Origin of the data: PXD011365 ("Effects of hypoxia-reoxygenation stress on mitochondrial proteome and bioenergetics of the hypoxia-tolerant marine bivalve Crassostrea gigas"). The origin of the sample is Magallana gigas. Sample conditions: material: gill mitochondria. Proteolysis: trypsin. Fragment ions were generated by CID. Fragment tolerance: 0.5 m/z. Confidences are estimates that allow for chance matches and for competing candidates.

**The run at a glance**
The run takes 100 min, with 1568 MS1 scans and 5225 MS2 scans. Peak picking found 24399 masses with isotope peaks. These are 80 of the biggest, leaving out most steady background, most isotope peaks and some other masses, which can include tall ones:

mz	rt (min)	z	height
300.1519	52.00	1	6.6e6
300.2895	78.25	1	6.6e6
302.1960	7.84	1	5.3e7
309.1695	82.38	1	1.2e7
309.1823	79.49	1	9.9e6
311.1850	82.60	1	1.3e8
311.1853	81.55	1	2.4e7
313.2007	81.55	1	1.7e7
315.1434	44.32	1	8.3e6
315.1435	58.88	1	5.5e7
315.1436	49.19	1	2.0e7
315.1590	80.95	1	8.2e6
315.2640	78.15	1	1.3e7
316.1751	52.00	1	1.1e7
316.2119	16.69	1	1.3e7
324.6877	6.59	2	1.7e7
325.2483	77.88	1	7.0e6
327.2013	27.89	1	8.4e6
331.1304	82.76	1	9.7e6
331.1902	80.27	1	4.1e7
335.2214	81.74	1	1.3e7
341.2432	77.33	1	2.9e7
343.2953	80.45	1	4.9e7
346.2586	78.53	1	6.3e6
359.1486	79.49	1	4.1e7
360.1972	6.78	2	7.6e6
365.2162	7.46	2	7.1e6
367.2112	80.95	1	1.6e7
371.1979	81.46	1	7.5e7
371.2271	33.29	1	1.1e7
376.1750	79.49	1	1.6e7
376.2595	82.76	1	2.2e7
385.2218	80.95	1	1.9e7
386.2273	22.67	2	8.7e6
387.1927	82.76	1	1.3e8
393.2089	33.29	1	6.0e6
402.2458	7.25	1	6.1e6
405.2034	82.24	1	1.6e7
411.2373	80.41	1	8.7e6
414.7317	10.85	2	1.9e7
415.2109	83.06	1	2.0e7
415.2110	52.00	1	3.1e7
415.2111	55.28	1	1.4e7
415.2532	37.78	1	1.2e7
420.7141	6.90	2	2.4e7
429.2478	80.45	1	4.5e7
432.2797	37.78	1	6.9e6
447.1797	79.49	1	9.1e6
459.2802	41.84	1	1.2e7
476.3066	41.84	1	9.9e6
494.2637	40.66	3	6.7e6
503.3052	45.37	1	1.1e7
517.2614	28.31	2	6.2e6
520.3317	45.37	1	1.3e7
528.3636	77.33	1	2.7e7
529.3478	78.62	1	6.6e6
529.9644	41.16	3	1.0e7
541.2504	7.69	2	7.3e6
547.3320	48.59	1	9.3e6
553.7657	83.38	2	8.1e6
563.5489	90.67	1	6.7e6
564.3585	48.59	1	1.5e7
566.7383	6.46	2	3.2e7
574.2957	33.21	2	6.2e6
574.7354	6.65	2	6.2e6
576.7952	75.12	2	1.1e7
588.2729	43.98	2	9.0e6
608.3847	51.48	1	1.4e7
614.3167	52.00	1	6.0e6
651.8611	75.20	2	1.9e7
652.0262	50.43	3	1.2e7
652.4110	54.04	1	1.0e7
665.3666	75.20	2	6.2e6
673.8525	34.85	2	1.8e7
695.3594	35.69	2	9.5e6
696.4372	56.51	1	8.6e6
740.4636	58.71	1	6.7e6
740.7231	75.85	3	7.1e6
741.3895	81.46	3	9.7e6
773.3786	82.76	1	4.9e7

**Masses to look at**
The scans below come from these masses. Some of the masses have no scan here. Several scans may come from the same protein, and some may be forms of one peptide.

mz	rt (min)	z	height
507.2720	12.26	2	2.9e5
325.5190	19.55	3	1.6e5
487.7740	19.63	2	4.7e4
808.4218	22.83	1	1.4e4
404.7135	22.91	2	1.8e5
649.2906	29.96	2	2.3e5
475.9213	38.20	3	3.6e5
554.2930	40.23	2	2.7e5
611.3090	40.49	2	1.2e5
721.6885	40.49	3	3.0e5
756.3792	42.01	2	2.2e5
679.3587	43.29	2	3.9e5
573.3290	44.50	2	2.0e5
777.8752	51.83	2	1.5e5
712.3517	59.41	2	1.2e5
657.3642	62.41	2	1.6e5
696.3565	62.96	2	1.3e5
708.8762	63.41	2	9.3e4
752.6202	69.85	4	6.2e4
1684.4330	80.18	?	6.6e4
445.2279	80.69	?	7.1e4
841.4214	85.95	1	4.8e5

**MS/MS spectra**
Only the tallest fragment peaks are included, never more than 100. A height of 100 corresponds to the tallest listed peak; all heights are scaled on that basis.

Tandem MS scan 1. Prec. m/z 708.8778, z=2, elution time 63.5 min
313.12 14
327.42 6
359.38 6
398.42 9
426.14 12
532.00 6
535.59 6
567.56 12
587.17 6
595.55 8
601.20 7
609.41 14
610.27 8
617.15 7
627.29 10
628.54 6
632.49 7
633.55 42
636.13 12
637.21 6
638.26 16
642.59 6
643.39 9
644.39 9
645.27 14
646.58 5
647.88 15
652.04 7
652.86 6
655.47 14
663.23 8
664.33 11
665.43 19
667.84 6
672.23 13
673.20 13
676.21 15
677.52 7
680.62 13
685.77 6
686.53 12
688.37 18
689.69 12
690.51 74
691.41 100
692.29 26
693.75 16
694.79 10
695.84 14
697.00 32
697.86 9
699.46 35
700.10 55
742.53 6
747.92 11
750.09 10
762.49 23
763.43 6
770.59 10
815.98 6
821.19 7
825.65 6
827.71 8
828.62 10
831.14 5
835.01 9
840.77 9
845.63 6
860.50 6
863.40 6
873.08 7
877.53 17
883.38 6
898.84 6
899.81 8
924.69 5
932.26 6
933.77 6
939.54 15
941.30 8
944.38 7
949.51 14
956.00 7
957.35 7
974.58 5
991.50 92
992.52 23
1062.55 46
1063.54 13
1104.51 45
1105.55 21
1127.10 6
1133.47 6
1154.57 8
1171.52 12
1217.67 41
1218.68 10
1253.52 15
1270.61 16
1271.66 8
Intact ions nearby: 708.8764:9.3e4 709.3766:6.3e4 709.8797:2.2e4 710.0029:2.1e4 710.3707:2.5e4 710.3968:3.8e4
Peak assignments:
m/z 313.12: b3
m/z 359.38: y3
m/z 398.42: a4
m/z 426.14: b4
m/z 609.41: y10++
m/z 638.26: b6-NH3
m/z 655.47: b6
m/z 691.41: y5
m/z 692.29: y5 isotope
m/z 700.10: p-H2O++
m/z 762.49: y6
m/z 763.43: y6 isotope
m/z 860.50: y7-NH3
m/z 877.53: y7
m/z 944.38: b8
m/z 991.50: y8
m/z 992.52: y8 isotope
m/z 1104.51: y9
m/z 1105.55: y9 isotope
m/z 1154.57: b10-NH3
m/z 1171.52: b10
m/z 1217.67: y10
m/z 1218.68: y10 isotope
m/z 1270.61: b11
m/z 1271.66: b11 isotope
Candidate sequences: {"AQLINDAW[Dioxidation]NLVK": 0.90}
From: Aminopeptidase N (A0A8W8MFB7, Magallana gigas)

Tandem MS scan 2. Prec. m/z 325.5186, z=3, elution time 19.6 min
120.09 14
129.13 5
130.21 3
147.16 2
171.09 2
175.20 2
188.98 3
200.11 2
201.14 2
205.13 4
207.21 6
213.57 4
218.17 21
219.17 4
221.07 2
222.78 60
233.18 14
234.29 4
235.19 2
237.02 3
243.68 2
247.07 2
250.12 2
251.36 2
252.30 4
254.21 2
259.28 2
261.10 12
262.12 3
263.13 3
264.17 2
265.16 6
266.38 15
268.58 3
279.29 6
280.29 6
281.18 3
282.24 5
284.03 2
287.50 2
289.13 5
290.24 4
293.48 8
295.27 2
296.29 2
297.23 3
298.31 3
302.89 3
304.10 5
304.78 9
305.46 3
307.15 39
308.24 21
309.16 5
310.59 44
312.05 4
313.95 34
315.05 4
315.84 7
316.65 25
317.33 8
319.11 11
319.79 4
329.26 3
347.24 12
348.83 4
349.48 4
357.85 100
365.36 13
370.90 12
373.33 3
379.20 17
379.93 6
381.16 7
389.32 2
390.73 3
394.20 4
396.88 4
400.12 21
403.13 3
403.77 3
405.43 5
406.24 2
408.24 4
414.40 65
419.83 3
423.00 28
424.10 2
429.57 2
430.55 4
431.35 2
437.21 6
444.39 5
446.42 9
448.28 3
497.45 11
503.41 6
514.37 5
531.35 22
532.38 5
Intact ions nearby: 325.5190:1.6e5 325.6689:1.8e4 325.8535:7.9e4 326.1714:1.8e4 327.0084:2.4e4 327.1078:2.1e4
Peak assignments:
m/z 120.09: imm(F)
m/z 147.16: y1
m/z 218.17: y2
m/z 222.78: y4++
m/z 261.10: b2
m/z 266.38: b4++
m/z 347.24: y3
m/z 357.85: y6++
m/z 379.20: b6++
m/z 414.40: y7++
m/z 531.35: b4
m/z 532.38: b4 isotope
Candidate sequences: {"FLRNPEAK": 0.99}
From: Aminopeptidase N (A0A8W8MFB7, Magallana gigas)

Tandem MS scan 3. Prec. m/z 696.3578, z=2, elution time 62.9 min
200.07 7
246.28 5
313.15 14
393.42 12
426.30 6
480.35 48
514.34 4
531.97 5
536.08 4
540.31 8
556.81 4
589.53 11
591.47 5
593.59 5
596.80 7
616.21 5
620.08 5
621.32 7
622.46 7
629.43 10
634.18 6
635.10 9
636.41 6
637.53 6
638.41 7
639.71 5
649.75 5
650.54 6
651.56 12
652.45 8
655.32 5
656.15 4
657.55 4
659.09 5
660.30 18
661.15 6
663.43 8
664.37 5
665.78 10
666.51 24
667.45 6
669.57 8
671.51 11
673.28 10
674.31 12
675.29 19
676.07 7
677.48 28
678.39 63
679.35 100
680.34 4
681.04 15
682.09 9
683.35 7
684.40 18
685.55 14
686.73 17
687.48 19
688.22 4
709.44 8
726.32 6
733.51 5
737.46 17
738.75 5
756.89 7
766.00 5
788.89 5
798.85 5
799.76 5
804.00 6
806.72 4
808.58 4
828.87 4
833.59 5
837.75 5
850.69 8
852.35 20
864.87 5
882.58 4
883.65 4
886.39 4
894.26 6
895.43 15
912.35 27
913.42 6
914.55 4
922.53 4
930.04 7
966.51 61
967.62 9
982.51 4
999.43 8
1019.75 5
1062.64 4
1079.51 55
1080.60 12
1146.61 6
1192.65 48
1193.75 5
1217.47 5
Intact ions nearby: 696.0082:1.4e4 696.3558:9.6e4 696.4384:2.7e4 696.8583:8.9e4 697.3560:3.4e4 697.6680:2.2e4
Peak assignments:
m/z 200.07: b2
m/z 246.28: y2
m/z 313.15: b3
m/z 393.42: y3
m/z 426.30: b4
m/z 480.35: y4
m/z 638.41: b6-NH3
m/z 655.32: b6
m/z 666.51: y5
m/z 667.45: y5 isotope
m/z 687.48: p-H2O++
m/z 709.44: b7-NH3
m/z 726.32: b7
m/z 737.46: y6
m/z 852.35: y7
m/z 895.43: b8-NH3
m/z 912.35: b8
m/z 913.42: b8 isotope
m/z 966.51: y8
m/z 967.62: y8 isotope
m/z 982.51: b9-NH3
m/z 999.43: b9
m/z 1062.64: y9-NH3
m/z 1079.51: y9
m/z 1080.60: y9 isotope
m/z 1146.61: b10
m/z 1192.65: y10
m/z 1193.75: y10 isotope
Candidate sequences: {"AQIINDAWSFAR": 0.99}
From: Aminopeptidase N (A0A8W8MFB7, Magallana gigas)

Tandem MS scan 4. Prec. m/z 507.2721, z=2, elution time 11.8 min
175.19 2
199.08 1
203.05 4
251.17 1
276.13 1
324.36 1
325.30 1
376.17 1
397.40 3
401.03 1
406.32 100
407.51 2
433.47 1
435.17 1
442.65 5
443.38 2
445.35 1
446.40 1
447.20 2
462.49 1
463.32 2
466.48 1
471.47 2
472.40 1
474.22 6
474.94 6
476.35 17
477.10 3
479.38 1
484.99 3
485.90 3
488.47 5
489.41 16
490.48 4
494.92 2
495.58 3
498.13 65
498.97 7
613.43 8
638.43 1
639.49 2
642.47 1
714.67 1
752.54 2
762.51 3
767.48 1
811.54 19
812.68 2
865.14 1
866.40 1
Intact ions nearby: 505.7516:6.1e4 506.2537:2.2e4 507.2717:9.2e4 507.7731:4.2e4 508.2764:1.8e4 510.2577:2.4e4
Peak assignments:
m/z 203.05: b2
m/z 397.40: y7-H2O++
m/z 406.32: y7++
m/z 498.13: p-H2O++
m/z 613.43: y5
m/z 811.54: y7
m/z 812.68: y7 isotope
Candidate sequences: {"TTPTPQVNR": 0.85}
From: Aminopeptidase N (A0A8W8MFB7, Magallana gigas)

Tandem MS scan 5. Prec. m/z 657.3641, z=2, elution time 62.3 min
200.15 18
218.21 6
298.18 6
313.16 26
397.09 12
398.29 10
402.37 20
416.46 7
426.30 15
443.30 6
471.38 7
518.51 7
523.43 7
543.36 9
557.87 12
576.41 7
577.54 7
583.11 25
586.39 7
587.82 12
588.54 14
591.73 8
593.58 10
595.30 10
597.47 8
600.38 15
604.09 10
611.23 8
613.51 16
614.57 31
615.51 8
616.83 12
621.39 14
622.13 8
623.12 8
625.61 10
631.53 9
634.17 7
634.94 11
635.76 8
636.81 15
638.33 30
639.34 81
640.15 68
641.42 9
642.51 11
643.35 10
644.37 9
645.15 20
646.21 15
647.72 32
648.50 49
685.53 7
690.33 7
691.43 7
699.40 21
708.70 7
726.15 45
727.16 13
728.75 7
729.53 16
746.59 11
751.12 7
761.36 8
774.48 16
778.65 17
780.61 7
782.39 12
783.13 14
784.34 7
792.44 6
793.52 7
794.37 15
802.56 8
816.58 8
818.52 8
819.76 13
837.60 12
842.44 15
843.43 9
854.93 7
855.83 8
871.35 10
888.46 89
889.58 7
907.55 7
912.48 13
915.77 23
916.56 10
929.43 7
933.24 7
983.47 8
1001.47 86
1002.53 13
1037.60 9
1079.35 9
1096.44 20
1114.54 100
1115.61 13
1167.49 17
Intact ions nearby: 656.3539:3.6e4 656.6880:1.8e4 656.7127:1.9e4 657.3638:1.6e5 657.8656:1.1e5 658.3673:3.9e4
Peak assignments:
m/z 200.15: b2 or y2-H2O
m/z 218.21: y2
m/z 313.16: b3
m/z 402.37: y4
m/z 426.30: b4
m/z 523.43: b5-NH3
m/z 557.87: y10++
m/z 638.33: b6-NH3
m/z 648.50: p-H2O++
m/z 726.15: b7
m/z 727.16: b7 isotope
m/z 774.48: y7
m/z 888.46: y8
m/z 889.58: y8 isotope
m/z 912.48: b8
m/z 1001.47: y9
m/z 1002.53: y9 isotope
m/z 1096.44: b10
m/z 1114.54: y10
m/z 1115.61: y10 isotope
m/z 1167.49: b11
Candidate sequences: {"AQLINDAWALAK": 0.99}
From: Aminopeptidase N (A0A8W8MFB7, Magallana gigas)

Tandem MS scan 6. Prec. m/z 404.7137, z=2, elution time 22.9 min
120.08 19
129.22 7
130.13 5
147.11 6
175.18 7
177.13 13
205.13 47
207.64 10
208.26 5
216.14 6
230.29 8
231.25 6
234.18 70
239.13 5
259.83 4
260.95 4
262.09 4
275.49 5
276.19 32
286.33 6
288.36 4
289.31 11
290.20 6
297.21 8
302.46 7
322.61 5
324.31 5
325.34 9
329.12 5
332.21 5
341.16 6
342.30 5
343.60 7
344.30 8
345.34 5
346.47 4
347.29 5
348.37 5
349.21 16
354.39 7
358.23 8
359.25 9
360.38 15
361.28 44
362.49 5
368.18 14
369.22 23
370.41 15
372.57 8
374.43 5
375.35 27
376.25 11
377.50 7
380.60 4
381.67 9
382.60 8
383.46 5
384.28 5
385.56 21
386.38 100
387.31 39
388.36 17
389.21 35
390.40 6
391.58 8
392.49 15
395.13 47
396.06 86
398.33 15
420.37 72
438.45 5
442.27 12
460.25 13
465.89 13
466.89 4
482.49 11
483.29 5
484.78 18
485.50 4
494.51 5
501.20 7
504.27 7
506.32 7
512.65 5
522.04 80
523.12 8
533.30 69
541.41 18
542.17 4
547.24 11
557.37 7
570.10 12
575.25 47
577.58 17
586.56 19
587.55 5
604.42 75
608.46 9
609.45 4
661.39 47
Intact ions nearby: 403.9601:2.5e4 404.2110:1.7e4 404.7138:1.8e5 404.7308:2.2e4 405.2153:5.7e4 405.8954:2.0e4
Peak assignments:
m/z 147.11: y1
m/z 177.13: a2
m/z 205.13: b2
m/z 216.14: y2-H2O
m/z 234.18: y2
m/z 276.19: b3
m/z 332.21: y3-NH3
m/z 349.21: y3
m/z 389.21: b4
m/z 390.40: b4 isotope
m/z 396.06: p-H2O++
m/z 420.37: y4
m/z 442.27: b5-H2O
m/z 460.25: b5
m/z 533.30: y5
m/z 557.37: b6-H2O
m/z 575.25: b6
m/z 604.42: y6
m/z 661.39: y7
Candidate sequences: {"FGAIADSK": 0.99}
From: Aminopeptidase N (A0A8W8MFB7, Magallana gigas)

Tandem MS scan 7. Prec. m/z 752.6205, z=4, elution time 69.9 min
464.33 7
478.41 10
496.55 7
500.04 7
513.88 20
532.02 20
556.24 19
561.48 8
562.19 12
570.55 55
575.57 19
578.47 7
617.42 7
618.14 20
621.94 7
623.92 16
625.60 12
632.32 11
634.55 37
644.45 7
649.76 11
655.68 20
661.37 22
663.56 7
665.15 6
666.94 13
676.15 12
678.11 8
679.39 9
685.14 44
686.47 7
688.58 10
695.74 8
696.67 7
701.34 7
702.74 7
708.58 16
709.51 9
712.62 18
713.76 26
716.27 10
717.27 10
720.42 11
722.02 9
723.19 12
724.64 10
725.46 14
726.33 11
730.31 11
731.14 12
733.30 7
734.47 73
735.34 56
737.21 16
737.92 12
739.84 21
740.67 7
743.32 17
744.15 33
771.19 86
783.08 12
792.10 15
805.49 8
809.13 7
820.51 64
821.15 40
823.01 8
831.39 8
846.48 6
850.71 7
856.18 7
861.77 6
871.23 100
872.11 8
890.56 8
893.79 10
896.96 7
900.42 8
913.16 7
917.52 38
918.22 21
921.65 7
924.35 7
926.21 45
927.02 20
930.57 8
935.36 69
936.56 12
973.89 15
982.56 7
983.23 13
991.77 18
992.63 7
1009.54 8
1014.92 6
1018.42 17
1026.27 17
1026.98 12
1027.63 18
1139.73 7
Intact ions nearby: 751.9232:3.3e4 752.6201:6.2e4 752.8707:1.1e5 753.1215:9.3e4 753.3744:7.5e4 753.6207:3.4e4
Peak assignments:
m/z 478.41: b8++
m/z 513.88: b9++
m/z 570.55: b10++
m/z 634.55: b11++
m/z 685.14: b12++ or y17+++
m/z 734.47: b13++
m/z 771.19: y12++
m/z 792.10: b14++
m/z 820.51: y13++
m/z 871.23: y14++
m/z 935.36: y15++
m/z 991.77: y16++
m/z 1009.54: b9-NH3
m/z 1026.98: y17++
m/z 1139.73: b10
Candidate sequences: {"SNQLHM[Oxidation]DIALQTVDYLSNERDYIPR": 0.99}
From: Aminopeptidase N (A0A8W8MFB7, Magallana gigas)

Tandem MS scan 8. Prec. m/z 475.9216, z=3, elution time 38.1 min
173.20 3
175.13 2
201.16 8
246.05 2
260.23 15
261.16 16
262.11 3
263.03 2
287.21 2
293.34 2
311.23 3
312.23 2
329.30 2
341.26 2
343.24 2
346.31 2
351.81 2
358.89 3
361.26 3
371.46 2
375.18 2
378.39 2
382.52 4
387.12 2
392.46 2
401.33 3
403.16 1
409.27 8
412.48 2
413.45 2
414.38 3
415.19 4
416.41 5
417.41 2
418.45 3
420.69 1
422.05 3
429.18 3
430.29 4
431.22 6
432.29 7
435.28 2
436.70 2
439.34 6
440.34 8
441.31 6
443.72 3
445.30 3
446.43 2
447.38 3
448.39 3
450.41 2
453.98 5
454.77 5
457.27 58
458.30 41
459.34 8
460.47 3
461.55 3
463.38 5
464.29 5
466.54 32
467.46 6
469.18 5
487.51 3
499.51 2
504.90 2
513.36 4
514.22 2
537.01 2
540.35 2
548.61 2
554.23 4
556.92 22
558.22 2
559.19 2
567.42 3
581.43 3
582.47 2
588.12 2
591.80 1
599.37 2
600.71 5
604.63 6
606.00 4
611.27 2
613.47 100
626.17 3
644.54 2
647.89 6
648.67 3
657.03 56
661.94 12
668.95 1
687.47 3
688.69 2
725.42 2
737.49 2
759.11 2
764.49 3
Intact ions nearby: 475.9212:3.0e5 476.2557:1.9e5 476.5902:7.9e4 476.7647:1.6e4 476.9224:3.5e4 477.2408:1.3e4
Peak assignments:
m/z 175.13: y1
m/z 201.16: b2
m/z 401.33: b4
m/z 409.27: y10+++
m/z 556.92: y9++
m/z 613.47: y10++
m/z 657.03: y11++
m/z 764.49: y6
Candidate sequences: {"ISLSNM[Oxidation]PIIEHR": 0.99}
From: Aminopeptidase N (A0A8W8MFB7, Magallana gigas)

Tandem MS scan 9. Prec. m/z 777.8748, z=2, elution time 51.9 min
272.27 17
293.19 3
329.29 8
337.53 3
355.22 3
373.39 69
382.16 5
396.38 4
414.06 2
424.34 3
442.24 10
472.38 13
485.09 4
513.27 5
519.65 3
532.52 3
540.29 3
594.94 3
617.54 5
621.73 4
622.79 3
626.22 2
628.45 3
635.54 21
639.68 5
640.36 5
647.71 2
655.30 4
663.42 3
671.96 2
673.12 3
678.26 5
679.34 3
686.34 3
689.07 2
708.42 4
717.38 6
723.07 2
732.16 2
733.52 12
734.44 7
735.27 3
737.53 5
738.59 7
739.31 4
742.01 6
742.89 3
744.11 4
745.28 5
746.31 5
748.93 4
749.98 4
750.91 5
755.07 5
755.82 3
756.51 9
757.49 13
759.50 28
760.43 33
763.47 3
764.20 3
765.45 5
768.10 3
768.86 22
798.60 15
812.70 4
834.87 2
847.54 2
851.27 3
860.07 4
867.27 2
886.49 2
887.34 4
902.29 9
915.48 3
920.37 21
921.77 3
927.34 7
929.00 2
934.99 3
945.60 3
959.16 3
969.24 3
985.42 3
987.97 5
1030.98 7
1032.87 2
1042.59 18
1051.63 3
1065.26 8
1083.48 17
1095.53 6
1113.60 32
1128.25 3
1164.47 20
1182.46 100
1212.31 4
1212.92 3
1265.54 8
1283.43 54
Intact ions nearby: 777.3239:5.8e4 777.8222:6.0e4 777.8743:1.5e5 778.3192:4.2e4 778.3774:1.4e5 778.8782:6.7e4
Peak assignments:
m/z 272.27: y2
m/z 373.39: y3
m/z 424.34: b5-H2O
m/z 442.24: b5
m/z 472.38: y4
m/z 513.27: b6
m/z 628.45: b7
m/z 635.54: y5
m/z 739.31: b8-H2O
m/z 757.49: b8
m/z 768.86: p-H2O++
m/z 798.60: y6
m/z 902.29: b9-H2O
m/z 920.37: b9
m/z 1042.59: y8
m/z 1083.48: b10
m/z 1113.60: y9
m/z 1164.47: b11-H2O
m/z 1182.46: b11
m/z 1283.43: b12
Candidate sequences: {"GGDLVADEYYVTPR": 0.99}
From: Aminopeptidase N (A0A8W8MFB7, Magallana gigas)

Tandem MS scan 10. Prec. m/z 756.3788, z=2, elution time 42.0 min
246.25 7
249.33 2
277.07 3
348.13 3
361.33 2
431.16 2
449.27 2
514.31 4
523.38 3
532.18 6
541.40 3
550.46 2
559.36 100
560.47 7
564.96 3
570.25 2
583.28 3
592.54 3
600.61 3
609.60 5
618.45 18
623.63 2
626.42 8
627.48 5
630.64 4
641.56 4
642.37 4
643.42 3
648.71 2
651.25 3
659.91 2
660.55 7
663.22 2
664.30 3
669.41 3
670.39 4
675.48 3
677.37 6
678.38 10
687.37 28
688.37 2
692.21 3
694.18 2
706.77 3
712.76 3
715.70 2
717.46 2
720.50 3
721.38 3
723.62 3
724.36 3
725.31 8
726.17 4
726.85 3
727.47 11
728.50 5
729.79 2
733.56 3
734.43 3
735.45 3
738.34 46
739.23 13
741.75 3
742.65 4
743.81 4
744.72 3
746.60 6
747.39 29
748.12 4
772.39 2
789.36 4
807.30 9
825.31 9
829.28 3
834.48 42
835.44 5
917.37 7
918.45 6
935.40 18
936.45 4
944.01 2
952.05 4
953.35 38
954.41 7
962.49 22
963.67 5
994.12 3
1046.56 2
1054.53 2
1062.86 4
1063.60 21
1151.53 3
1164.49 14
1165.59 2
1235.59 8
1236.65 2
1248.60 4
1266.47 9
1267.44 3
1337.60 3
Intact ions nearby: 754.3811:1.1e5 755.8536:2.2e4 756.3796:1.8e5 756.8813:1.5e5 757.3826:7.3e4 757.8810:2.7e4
Peak assignments:
m/z 246.25: y2
m/z 277.07: b2
m/z 348.13: b3
m/z 361.33: y3
m/z 431.16: b4-H2O
m/z 449.27: b4
m/z 559.36: y5
m/z 560.47: y5 isotope
m/z 618.45: y11++
m/z 669.41: y6-H2O
m/z 670.39: y6-NH3
m/z 678.38: b6
m/z 687.37: y6
m/z 688.37: y6 isotope
m/z 747.39: p-H2O++
m/z 807.30: b7-H2O
m/z 825.31: b7
m/z 834.48: y7
m/z 835.44: y7 isotope
m/z 935.40: b8-H2O
m/z 953.35: b8
m/z 954.41: b8 isotope
m/z 962.49: y8
m/z 963.67: y8 isotope
m/z 1046.56: y9-NH3
m/z 1063.60: y9
m/z 1151.53: b10
m/z 1164.49: y10
m/z 1165.59: y10 isotope
m/z 1235.59: y11
m/z 1236.65: y11 isotope
m/z 1248.60: b11-H2O
m/z 1266.47: b11
m/z 1267.44: b11 isotope
m/z 1337.60: b12
Candidate sequences: {"YLATTQFQPTDAR": 0.99}
From: Aminopeptidase N (A0A8W8MFB7, Magallana gigas)

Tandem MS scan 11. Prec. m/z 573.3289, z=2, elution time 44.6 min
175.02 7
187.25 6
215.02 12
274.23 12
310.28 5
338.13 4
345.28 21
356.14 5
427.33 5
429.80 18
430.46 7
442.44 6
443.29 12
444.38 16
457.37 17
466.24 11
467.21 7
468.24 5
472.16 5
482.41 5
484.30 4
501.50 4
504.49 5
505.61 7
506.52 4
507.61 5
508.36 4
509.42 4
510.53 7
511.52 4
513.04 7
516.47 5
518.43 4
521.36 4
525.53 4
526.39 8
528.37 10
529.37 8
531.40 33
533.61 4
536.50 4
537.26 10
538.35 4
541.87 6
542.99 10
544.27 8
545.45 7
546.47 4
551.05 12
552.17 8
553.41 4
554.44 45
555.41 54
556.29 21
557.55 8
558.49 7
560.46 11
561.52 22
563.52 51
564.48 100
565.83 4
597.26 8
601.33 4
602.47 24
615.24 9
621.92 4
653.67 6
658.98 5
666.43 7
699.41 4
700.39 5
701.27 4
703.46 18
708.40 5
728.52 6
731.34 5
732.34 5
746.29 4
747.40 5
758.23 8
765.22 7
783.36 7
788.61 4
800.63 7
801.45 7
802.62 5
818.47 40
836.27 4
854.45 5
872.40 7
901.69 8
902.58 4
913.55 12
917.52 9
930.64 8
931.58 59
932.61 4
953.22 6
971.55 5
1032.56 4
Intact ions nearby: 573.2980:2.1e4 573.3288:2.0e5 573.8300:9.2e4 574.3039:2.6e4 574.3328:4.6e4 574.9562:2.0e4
Peak assignments:
m/z 187.25: a2
m/z 274.23: y2
m/z 310.28: b3-H2O
m/z 345.28: y3
m/z 427.33: y4-NH3
m/z 443.29: b4
m/z 444.38: y4
m/z 457.37: y9-H2O++
m/z 466.24: y9++
m/z 526.39: b5-H2O
m/z 531.40: y5
m/z 544.27: b5
m/z 564.48: p-H2O++
m/z 602.47: y6
m/z 615.24: b6
m/z 703.46: y7
m/z 818.47: y8
m/z 854.45: b9-H2O
m/z 913.55: y9-H2O
m/z 931.58: y9
m/z 932.61: y9 isotope
m/z 971.55: b10
m/z 1032.56: y10
Candidate sequences: {"ITIDTASVAVR": 0.99}
From: a variant or close relative of Aminopeptidase N (A0A8W8MFB7, Magallana gigas)

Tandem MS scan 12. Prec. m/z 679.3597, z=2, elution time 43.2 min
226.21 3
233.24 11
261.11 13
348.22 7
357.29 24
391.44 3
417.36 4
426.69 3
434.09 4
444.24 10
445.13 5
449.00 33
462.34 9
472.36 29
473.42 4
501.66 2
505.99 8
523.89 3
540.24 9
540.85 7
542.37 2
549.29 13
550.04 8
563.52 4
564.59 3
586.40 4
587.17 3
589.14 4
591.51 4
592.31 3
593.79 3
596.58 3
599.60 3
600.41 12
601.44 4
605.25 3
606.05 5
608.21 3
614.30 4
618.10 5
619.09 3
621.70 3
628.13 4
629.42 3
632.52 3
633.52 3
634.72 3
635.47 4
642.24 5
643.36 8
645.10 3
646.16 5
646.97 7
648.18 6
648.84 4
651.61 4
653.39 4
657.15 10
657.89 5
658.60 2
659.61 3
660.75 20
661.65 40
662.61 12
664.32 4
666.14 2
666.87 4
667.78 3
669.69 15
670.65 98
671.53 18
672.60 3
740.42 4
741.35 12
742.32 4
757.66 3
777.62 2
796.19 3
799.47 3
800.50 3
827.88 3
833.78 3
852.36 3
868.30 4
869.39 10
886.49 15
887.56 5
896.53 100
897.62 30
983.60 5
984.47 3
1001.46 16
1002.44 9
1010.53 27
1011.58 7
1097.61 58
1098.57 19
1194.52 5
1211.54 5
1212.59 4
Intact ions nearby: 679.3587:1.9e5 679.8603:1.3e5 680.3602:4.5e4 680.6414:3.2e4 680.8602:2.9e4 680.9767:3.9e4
Peak assignments:
m/z 233.24: a2
m/z 261.11: b2
m/z 348.22: b3
m/z 357.29: y3
m/z 444.24: b4-H2O
m/z 449.00: y8++
m/z 462.34: b4
m/z 472.36: y4
m/z 473.42: y4 isotope
m/z 542.37: b5-NH3
m/z 549.29: y10++
m/z 600.41: y5
m/z 601.44: y5 isotope
m/z 653.39: y6-H2O
m/z 670.65: p-H2O++
m/z 740.42: b7-H2O
m/z 741.35: b7-NH3
m/z 742.32: b7-NH3 isotope
m/z 799.47: y7
m/z 869.39: b8-NH3
m/z 886.49: b8
m/z 887.56: b8 isotope
m/z 896.53: y8
m/z 897.62: y8 isotope
m/z 983.60: b9-H2O
m/z 1001.46: b9
m/z 1002.44: b9 isotope
m/z 1010.53: y9
m/z 1011.58: y9 isotope
m/z 1097.61: y10
m/z 1098.57: b10
Candidate sequences: {"FLSNPQAQDPLK": 0.99}
From: Aminopeptidase N (A0A8W8MFB7, Magallana gigas)

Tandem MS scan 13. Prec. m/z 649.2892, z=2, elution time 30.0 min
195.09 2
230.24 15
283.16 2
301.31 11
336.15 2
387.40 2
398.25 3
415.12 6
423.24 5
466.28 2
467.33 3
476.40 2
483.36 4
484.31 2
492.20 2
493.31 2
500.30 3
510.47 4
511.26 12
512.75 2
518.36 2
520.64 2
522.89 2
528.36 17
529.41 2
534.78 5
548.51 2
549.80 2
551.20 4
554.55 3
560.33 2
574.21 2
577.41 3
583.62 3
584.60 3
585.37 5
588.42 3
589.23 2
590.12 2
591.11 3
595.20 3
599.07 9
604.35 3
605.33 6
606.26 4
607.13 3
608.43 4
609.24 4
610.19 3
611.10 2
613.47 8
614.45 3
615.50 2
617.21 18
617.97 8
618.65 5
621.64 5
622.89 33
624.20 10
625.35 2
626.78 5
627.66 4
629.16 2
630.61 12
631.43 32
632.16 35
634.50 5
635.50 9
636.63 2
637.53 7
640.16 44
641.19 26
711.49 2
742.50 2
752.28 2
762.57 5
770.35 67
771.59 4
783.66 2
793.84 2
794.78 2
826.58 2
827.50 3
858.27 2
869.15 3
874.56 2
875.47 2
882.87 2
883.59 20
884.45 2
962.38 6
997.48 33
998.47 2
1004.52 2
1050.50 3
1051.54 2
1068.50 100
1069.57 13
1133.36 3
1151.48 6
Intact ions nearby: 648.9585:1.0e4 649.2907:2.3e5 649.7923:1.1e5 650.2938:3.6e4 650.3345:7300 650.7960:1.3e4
Peak assignments:
m/z 230.24: b2
m/z 301.31: b3
m/z 398.25: b4-NH3
m/z 415.12: b4
m/z 423.24: y3
m/z 511.26: b5-NH3
m/z 528.36: b5
m/z 529.41: b5 isotope
m/z 599.07: y9++
m/z 624.20: y4-NH3
m/z 625.35: y4-NH3 isotope
m/z 640.16: p-H2O++
m/z 752.28: y5-H2O
m/z 770.35: y5
m/z 875.47: b7
m/z 883.59: y6
m/z 884.45: y6 isotope
m/z 997.48: y7
m/z 998.47: y7 isotope
m/z 1004.52: b8-H2O
m/z 1050.50: y8-H2O
m/z 1068.50: y8
m/z 1069.57: y8 isotope
m/z 1151.48: b9
Candidate sequences: {"TQANIEW[Dioxidation]M[Oxidation]EK": 0.90}
From: Aminopeptidase N (A0A8W8MFB7, Magallana gigas)

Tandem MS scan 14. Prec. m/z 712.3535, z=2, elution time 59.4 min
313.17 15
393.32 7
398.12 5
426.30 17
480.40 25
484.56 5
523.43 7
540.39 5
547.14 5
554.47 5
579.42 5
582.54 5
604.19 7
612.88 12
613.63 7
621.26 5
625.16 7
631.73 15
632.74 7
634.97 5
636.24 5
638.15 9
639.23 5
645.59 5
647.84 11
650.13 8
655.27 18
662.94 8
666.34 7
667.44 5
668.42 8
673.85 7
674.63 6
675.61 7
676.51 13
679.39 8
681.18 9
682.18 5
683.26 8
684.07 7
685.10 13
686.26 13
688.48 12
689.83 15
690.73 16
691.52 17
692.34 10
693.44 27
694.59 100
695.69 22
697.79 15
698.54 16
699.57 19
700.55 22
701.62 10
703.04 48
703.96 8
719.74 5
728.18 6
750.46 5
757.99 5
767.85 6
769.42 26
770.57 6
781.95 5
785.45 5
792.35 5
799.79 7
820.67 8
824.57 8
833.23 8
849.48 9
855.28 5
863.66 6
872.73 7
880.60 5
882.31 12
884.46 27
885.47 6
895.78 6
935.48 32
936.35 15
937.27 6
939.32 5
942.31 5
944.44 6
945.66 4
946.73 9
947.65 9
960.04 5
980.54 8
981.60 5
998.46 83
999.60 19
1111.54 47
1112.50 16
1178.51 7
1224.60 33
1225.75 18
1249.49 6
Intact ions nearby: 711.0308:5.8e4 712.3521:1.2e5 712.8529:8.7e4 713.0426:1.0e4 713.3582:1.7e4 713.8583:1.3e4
Compared with scan 3, this peptide measures about 31.99 Da heavier. Recurring here: that scan's b3, b4, b6, y3 and y4. Moved by the same mass: that scan's b8 to 944.44, b10 to 1178.51, y6 to 769.42, y7 to 884.46, y8 to 998.46.
Peak assignments:
m/z 313.17: b3
m/z 393.32: y3
m/z 426.30: b4
m/z 480.40: y4
m/z 523.43: b5-NH3
m/z 540.39: b5
m/z 612.88: y10++
m/z 655.27: b6
m/z 703.04: p-H2O++
m/z 769.42: y6
m/z 770.57: y6 isotope
m/z 884.46: y7
m/z 885.47: y7 isotope
m/z 944.44: b8
m/z 998.46: y8
m/z 999.60: y8 isotope
m/z 1111.54: y9
m/z 1112.50: y9 isotope
m/z 1178.51: b10
m/z 1224.60: y10
m/z 1225.75: y10 isotope
Candidate sequences: {"AQIINDAW[Dioxidation]SFAR": 0.90}
From: Aminopeptidase N (A0A8W8MFB7, Magallana gigas)

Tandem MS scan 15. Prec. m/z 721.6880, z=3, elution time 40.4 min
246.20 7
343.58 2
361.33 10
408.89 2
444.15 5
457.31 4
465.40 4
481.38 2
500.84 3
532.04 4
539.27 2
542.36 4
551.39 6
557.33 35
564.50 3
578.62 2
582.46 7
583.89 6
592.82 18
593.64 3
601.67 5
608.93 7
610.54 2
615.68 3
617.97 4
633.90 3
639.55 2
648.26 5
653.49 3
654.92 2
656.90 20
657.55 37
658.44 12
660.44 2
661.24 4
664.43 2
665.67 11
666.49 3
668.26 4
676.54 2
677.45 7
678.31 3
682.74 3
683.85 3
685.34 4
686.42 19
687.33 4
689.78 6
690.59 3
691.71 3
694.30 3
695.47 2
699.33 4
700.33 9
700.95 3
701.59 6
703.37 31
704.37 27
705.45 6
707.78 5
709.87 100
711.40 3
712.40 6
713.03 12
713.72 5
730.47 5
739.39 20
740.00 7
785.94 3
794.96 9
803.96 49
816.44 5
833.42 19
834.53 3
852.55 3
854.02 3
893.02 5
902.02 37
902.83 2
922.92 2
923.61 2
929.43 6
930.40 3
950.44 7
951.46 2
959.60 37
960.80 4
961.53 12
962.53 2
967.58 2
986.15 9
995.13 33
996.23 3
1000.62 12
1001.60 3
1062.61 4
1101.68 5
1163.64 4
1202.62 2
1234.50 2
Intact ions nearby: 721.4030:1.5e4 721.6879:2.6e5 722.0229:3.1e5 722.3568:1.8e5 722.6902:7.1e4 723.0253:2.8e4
Peak assignments:
m/z 246.20: y2
m/z 361.33: y3
m/z 457.31: b4
m/z 500.84: b9++
m/z 551.39: b10++
m/z 557.33: y5
m/z 582.46: y10++
m/z 592.82: b11-H2O++
m/z 617.97: y11++
m/z 653.49: b6
m/z 656.90: b12-H2O++
m/z 665.67: y12-H2O++ or b12++
m/z 686.42: y6
m/z 687.33: y6 isotope
m/z 739.39: b13++
m/z 794.96: b14-H2O++
m/z 803.96: b14++
m/z 833.42: y7
m/z 834.53: y7 isotope
m/z 852.55: b15++
m/z 854.02: y15++
m/z 902.02: b16++
m/z 959.60: b17++
m/z 961.53: y8
m/z 962.53: y8 isotope
m/z 986.15: b18-H2O++
m/z 995.13: b18++
m/z 1000.62: b9
m/z 1001.60: b9 isotope
m/z 1062.61: y9
m/z 1101.68: b10
m/z 1163.64: y10
m/z 1202.62: b11
Candidate sequences: {"RGDQPVYLATTQM[Oxidation]EPVDAR": 0.99}
From: Aminopeptidase N (A0A8W8MFB7, Magallana gigas)

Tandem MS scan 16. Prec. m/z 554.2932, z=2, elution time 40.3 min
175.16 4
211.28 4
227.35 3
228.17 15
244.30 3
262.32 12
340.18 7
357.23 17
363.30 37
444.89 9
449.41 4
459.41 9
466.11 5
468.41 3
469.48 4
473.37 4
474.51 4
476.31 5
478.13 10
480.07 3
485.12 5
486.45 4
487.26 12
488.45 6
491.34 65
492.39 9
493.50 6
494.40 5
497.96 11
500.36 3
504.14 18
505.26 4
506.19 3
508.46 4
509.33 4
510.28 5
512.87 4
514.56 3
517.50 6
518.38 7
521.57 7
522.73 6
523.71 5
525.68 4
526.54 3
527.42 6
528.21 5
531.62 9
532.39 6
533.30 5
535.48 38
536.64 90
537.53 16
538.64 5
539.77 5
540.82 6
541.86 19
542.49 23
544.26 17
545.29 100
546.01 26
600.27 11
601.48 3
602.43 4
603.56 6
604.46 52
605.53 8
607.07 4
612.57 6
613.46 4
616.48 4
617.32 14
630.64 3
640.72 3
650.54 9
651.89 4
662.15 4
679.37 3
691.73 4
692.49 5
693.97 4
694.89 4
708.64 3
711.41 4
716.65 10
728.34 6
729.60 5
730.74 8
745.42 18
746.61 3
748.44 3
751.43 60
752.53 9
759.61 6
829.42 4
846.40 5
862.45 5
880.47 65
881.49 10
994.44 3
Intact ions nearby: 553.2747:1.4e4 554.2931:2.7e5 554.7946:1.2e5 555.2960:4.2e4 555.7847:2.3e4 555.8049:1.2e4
Peak assignments:
m/z 175.16: y1
m/z 228.17: b2
m/z 262.32: y2
m/z 340.18: b3-NH3
m/z 357.23: b3
m/z 363.30: y3
m/z 473.37: y4-H2O
m/z 487.26: b4-NH3
m/z 491.34: y4
m/z 492.39: y4 isotope
m/z 497.96: y8++
m/z 504.14: b4
m/z 505.26: b4 isotope
m/z 545.29: p-H2O++
m/z 600.27: b5-NH3
m/z 604.46: y5
m/z 605.53: y5 isotope
m/z 617.32: b5
m/z 745.42: b6
m/z 746.61: b6 isotope
m/z 751.43: y6
m/z 752.53: y6 isotope
m/z 829.42: b7-NH3
m/z 846.40: b7
m/z 862.45: y7-H2O
m/z 880.47: y7
m/z 881.49: y7 isotope
m/z 994.44: y8
Candidate sequences: {"LNEFLQTSR": 0.99}
From: Aminopeptidase N (A0A8W8MFB7, Magallana gigas)

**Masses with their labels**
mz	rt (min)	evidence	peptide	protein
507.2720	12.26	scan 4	TTPTPQVNR	Aminopeptidase N (A0A8W8MFB7)
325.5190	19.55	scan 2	FLRNPEAK	Aminopeptidase N (A0A8W8MFB7)
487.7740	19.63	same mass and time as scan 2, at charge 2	FLRNPEAK	Aminopeptidase N (A0A8W8MFB7)
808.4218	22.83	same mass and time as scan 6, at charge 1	FGAIADSK	Aminopeptidase N (A0A8W8MFB7)
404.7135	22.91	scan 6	FGAIADSK	Aminopeptidase N (A0A8W8MFB7)
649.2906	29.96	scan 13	TQANIEW[Dioxidation]M[Oxidation]EK	Aminopeptidase N (A0A8W8MFB7)
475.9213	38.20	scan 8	ISLSNM[Oxidation]PIIEHR	Aminopeptidase N (A0A8W8MFB7)
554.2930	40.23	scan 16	LNEFLQTSR	Aminopeptidase N (A0A8W8MFB7)
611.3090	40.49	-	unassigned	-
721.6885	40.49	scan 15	RGDQPVYLATTQM[Oxidation]EPVDAR	Aminopeptidase N (A0A8W8MFB7)
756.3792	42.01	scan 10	YLATTQFQPTDAR	Aminopeptidase N (A0A8W8MFB7)
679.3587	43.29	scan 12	FLSNPQAQDPLK	Aminopeptidase N (A0A8W8MFB7)
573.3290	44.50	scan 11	ITIDTASVAVR	a variant or close relative of Aminopeptidase N (A0A8W8MFB7)
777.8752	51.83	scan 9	GGDLVADEYYVTPR	Aminopeptidase N (A0A8W8MFB7)
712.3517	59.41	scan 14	AQIINDAW[Dioxidation]SFAR	Aminopeptidase N (A0A8W8MFB7)
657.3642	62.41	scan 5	AQLINDAWALAK	Aminopeptidase N (A0A8W8MFB7)
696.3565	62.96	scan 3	AQIINDAWSFAR	Aminopeptidase N (A0A8W8MFB7)
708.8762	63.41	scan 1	AQLINDAW[Dioxidation]NLVK	Aminopeptidase N (A0A8W8MFB7)
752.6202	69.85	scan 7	SNQLHM[Oxidation]DIALQTVDYLSNERDYIPR	Aminopeptidase N (A0A8W8MFB7)
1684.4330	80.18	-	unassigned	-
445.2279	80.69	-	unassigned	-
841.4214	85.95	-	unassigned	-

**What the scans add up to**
- Scans 1, 2, 3, 4, 5, 6, 7, 8, 9, 10, 11, 12, 13, 14, 15 and 16: 15 peptides of Aminopeptidase N (A0A8W8MFB7, Magallana gigas) or of its close relatives.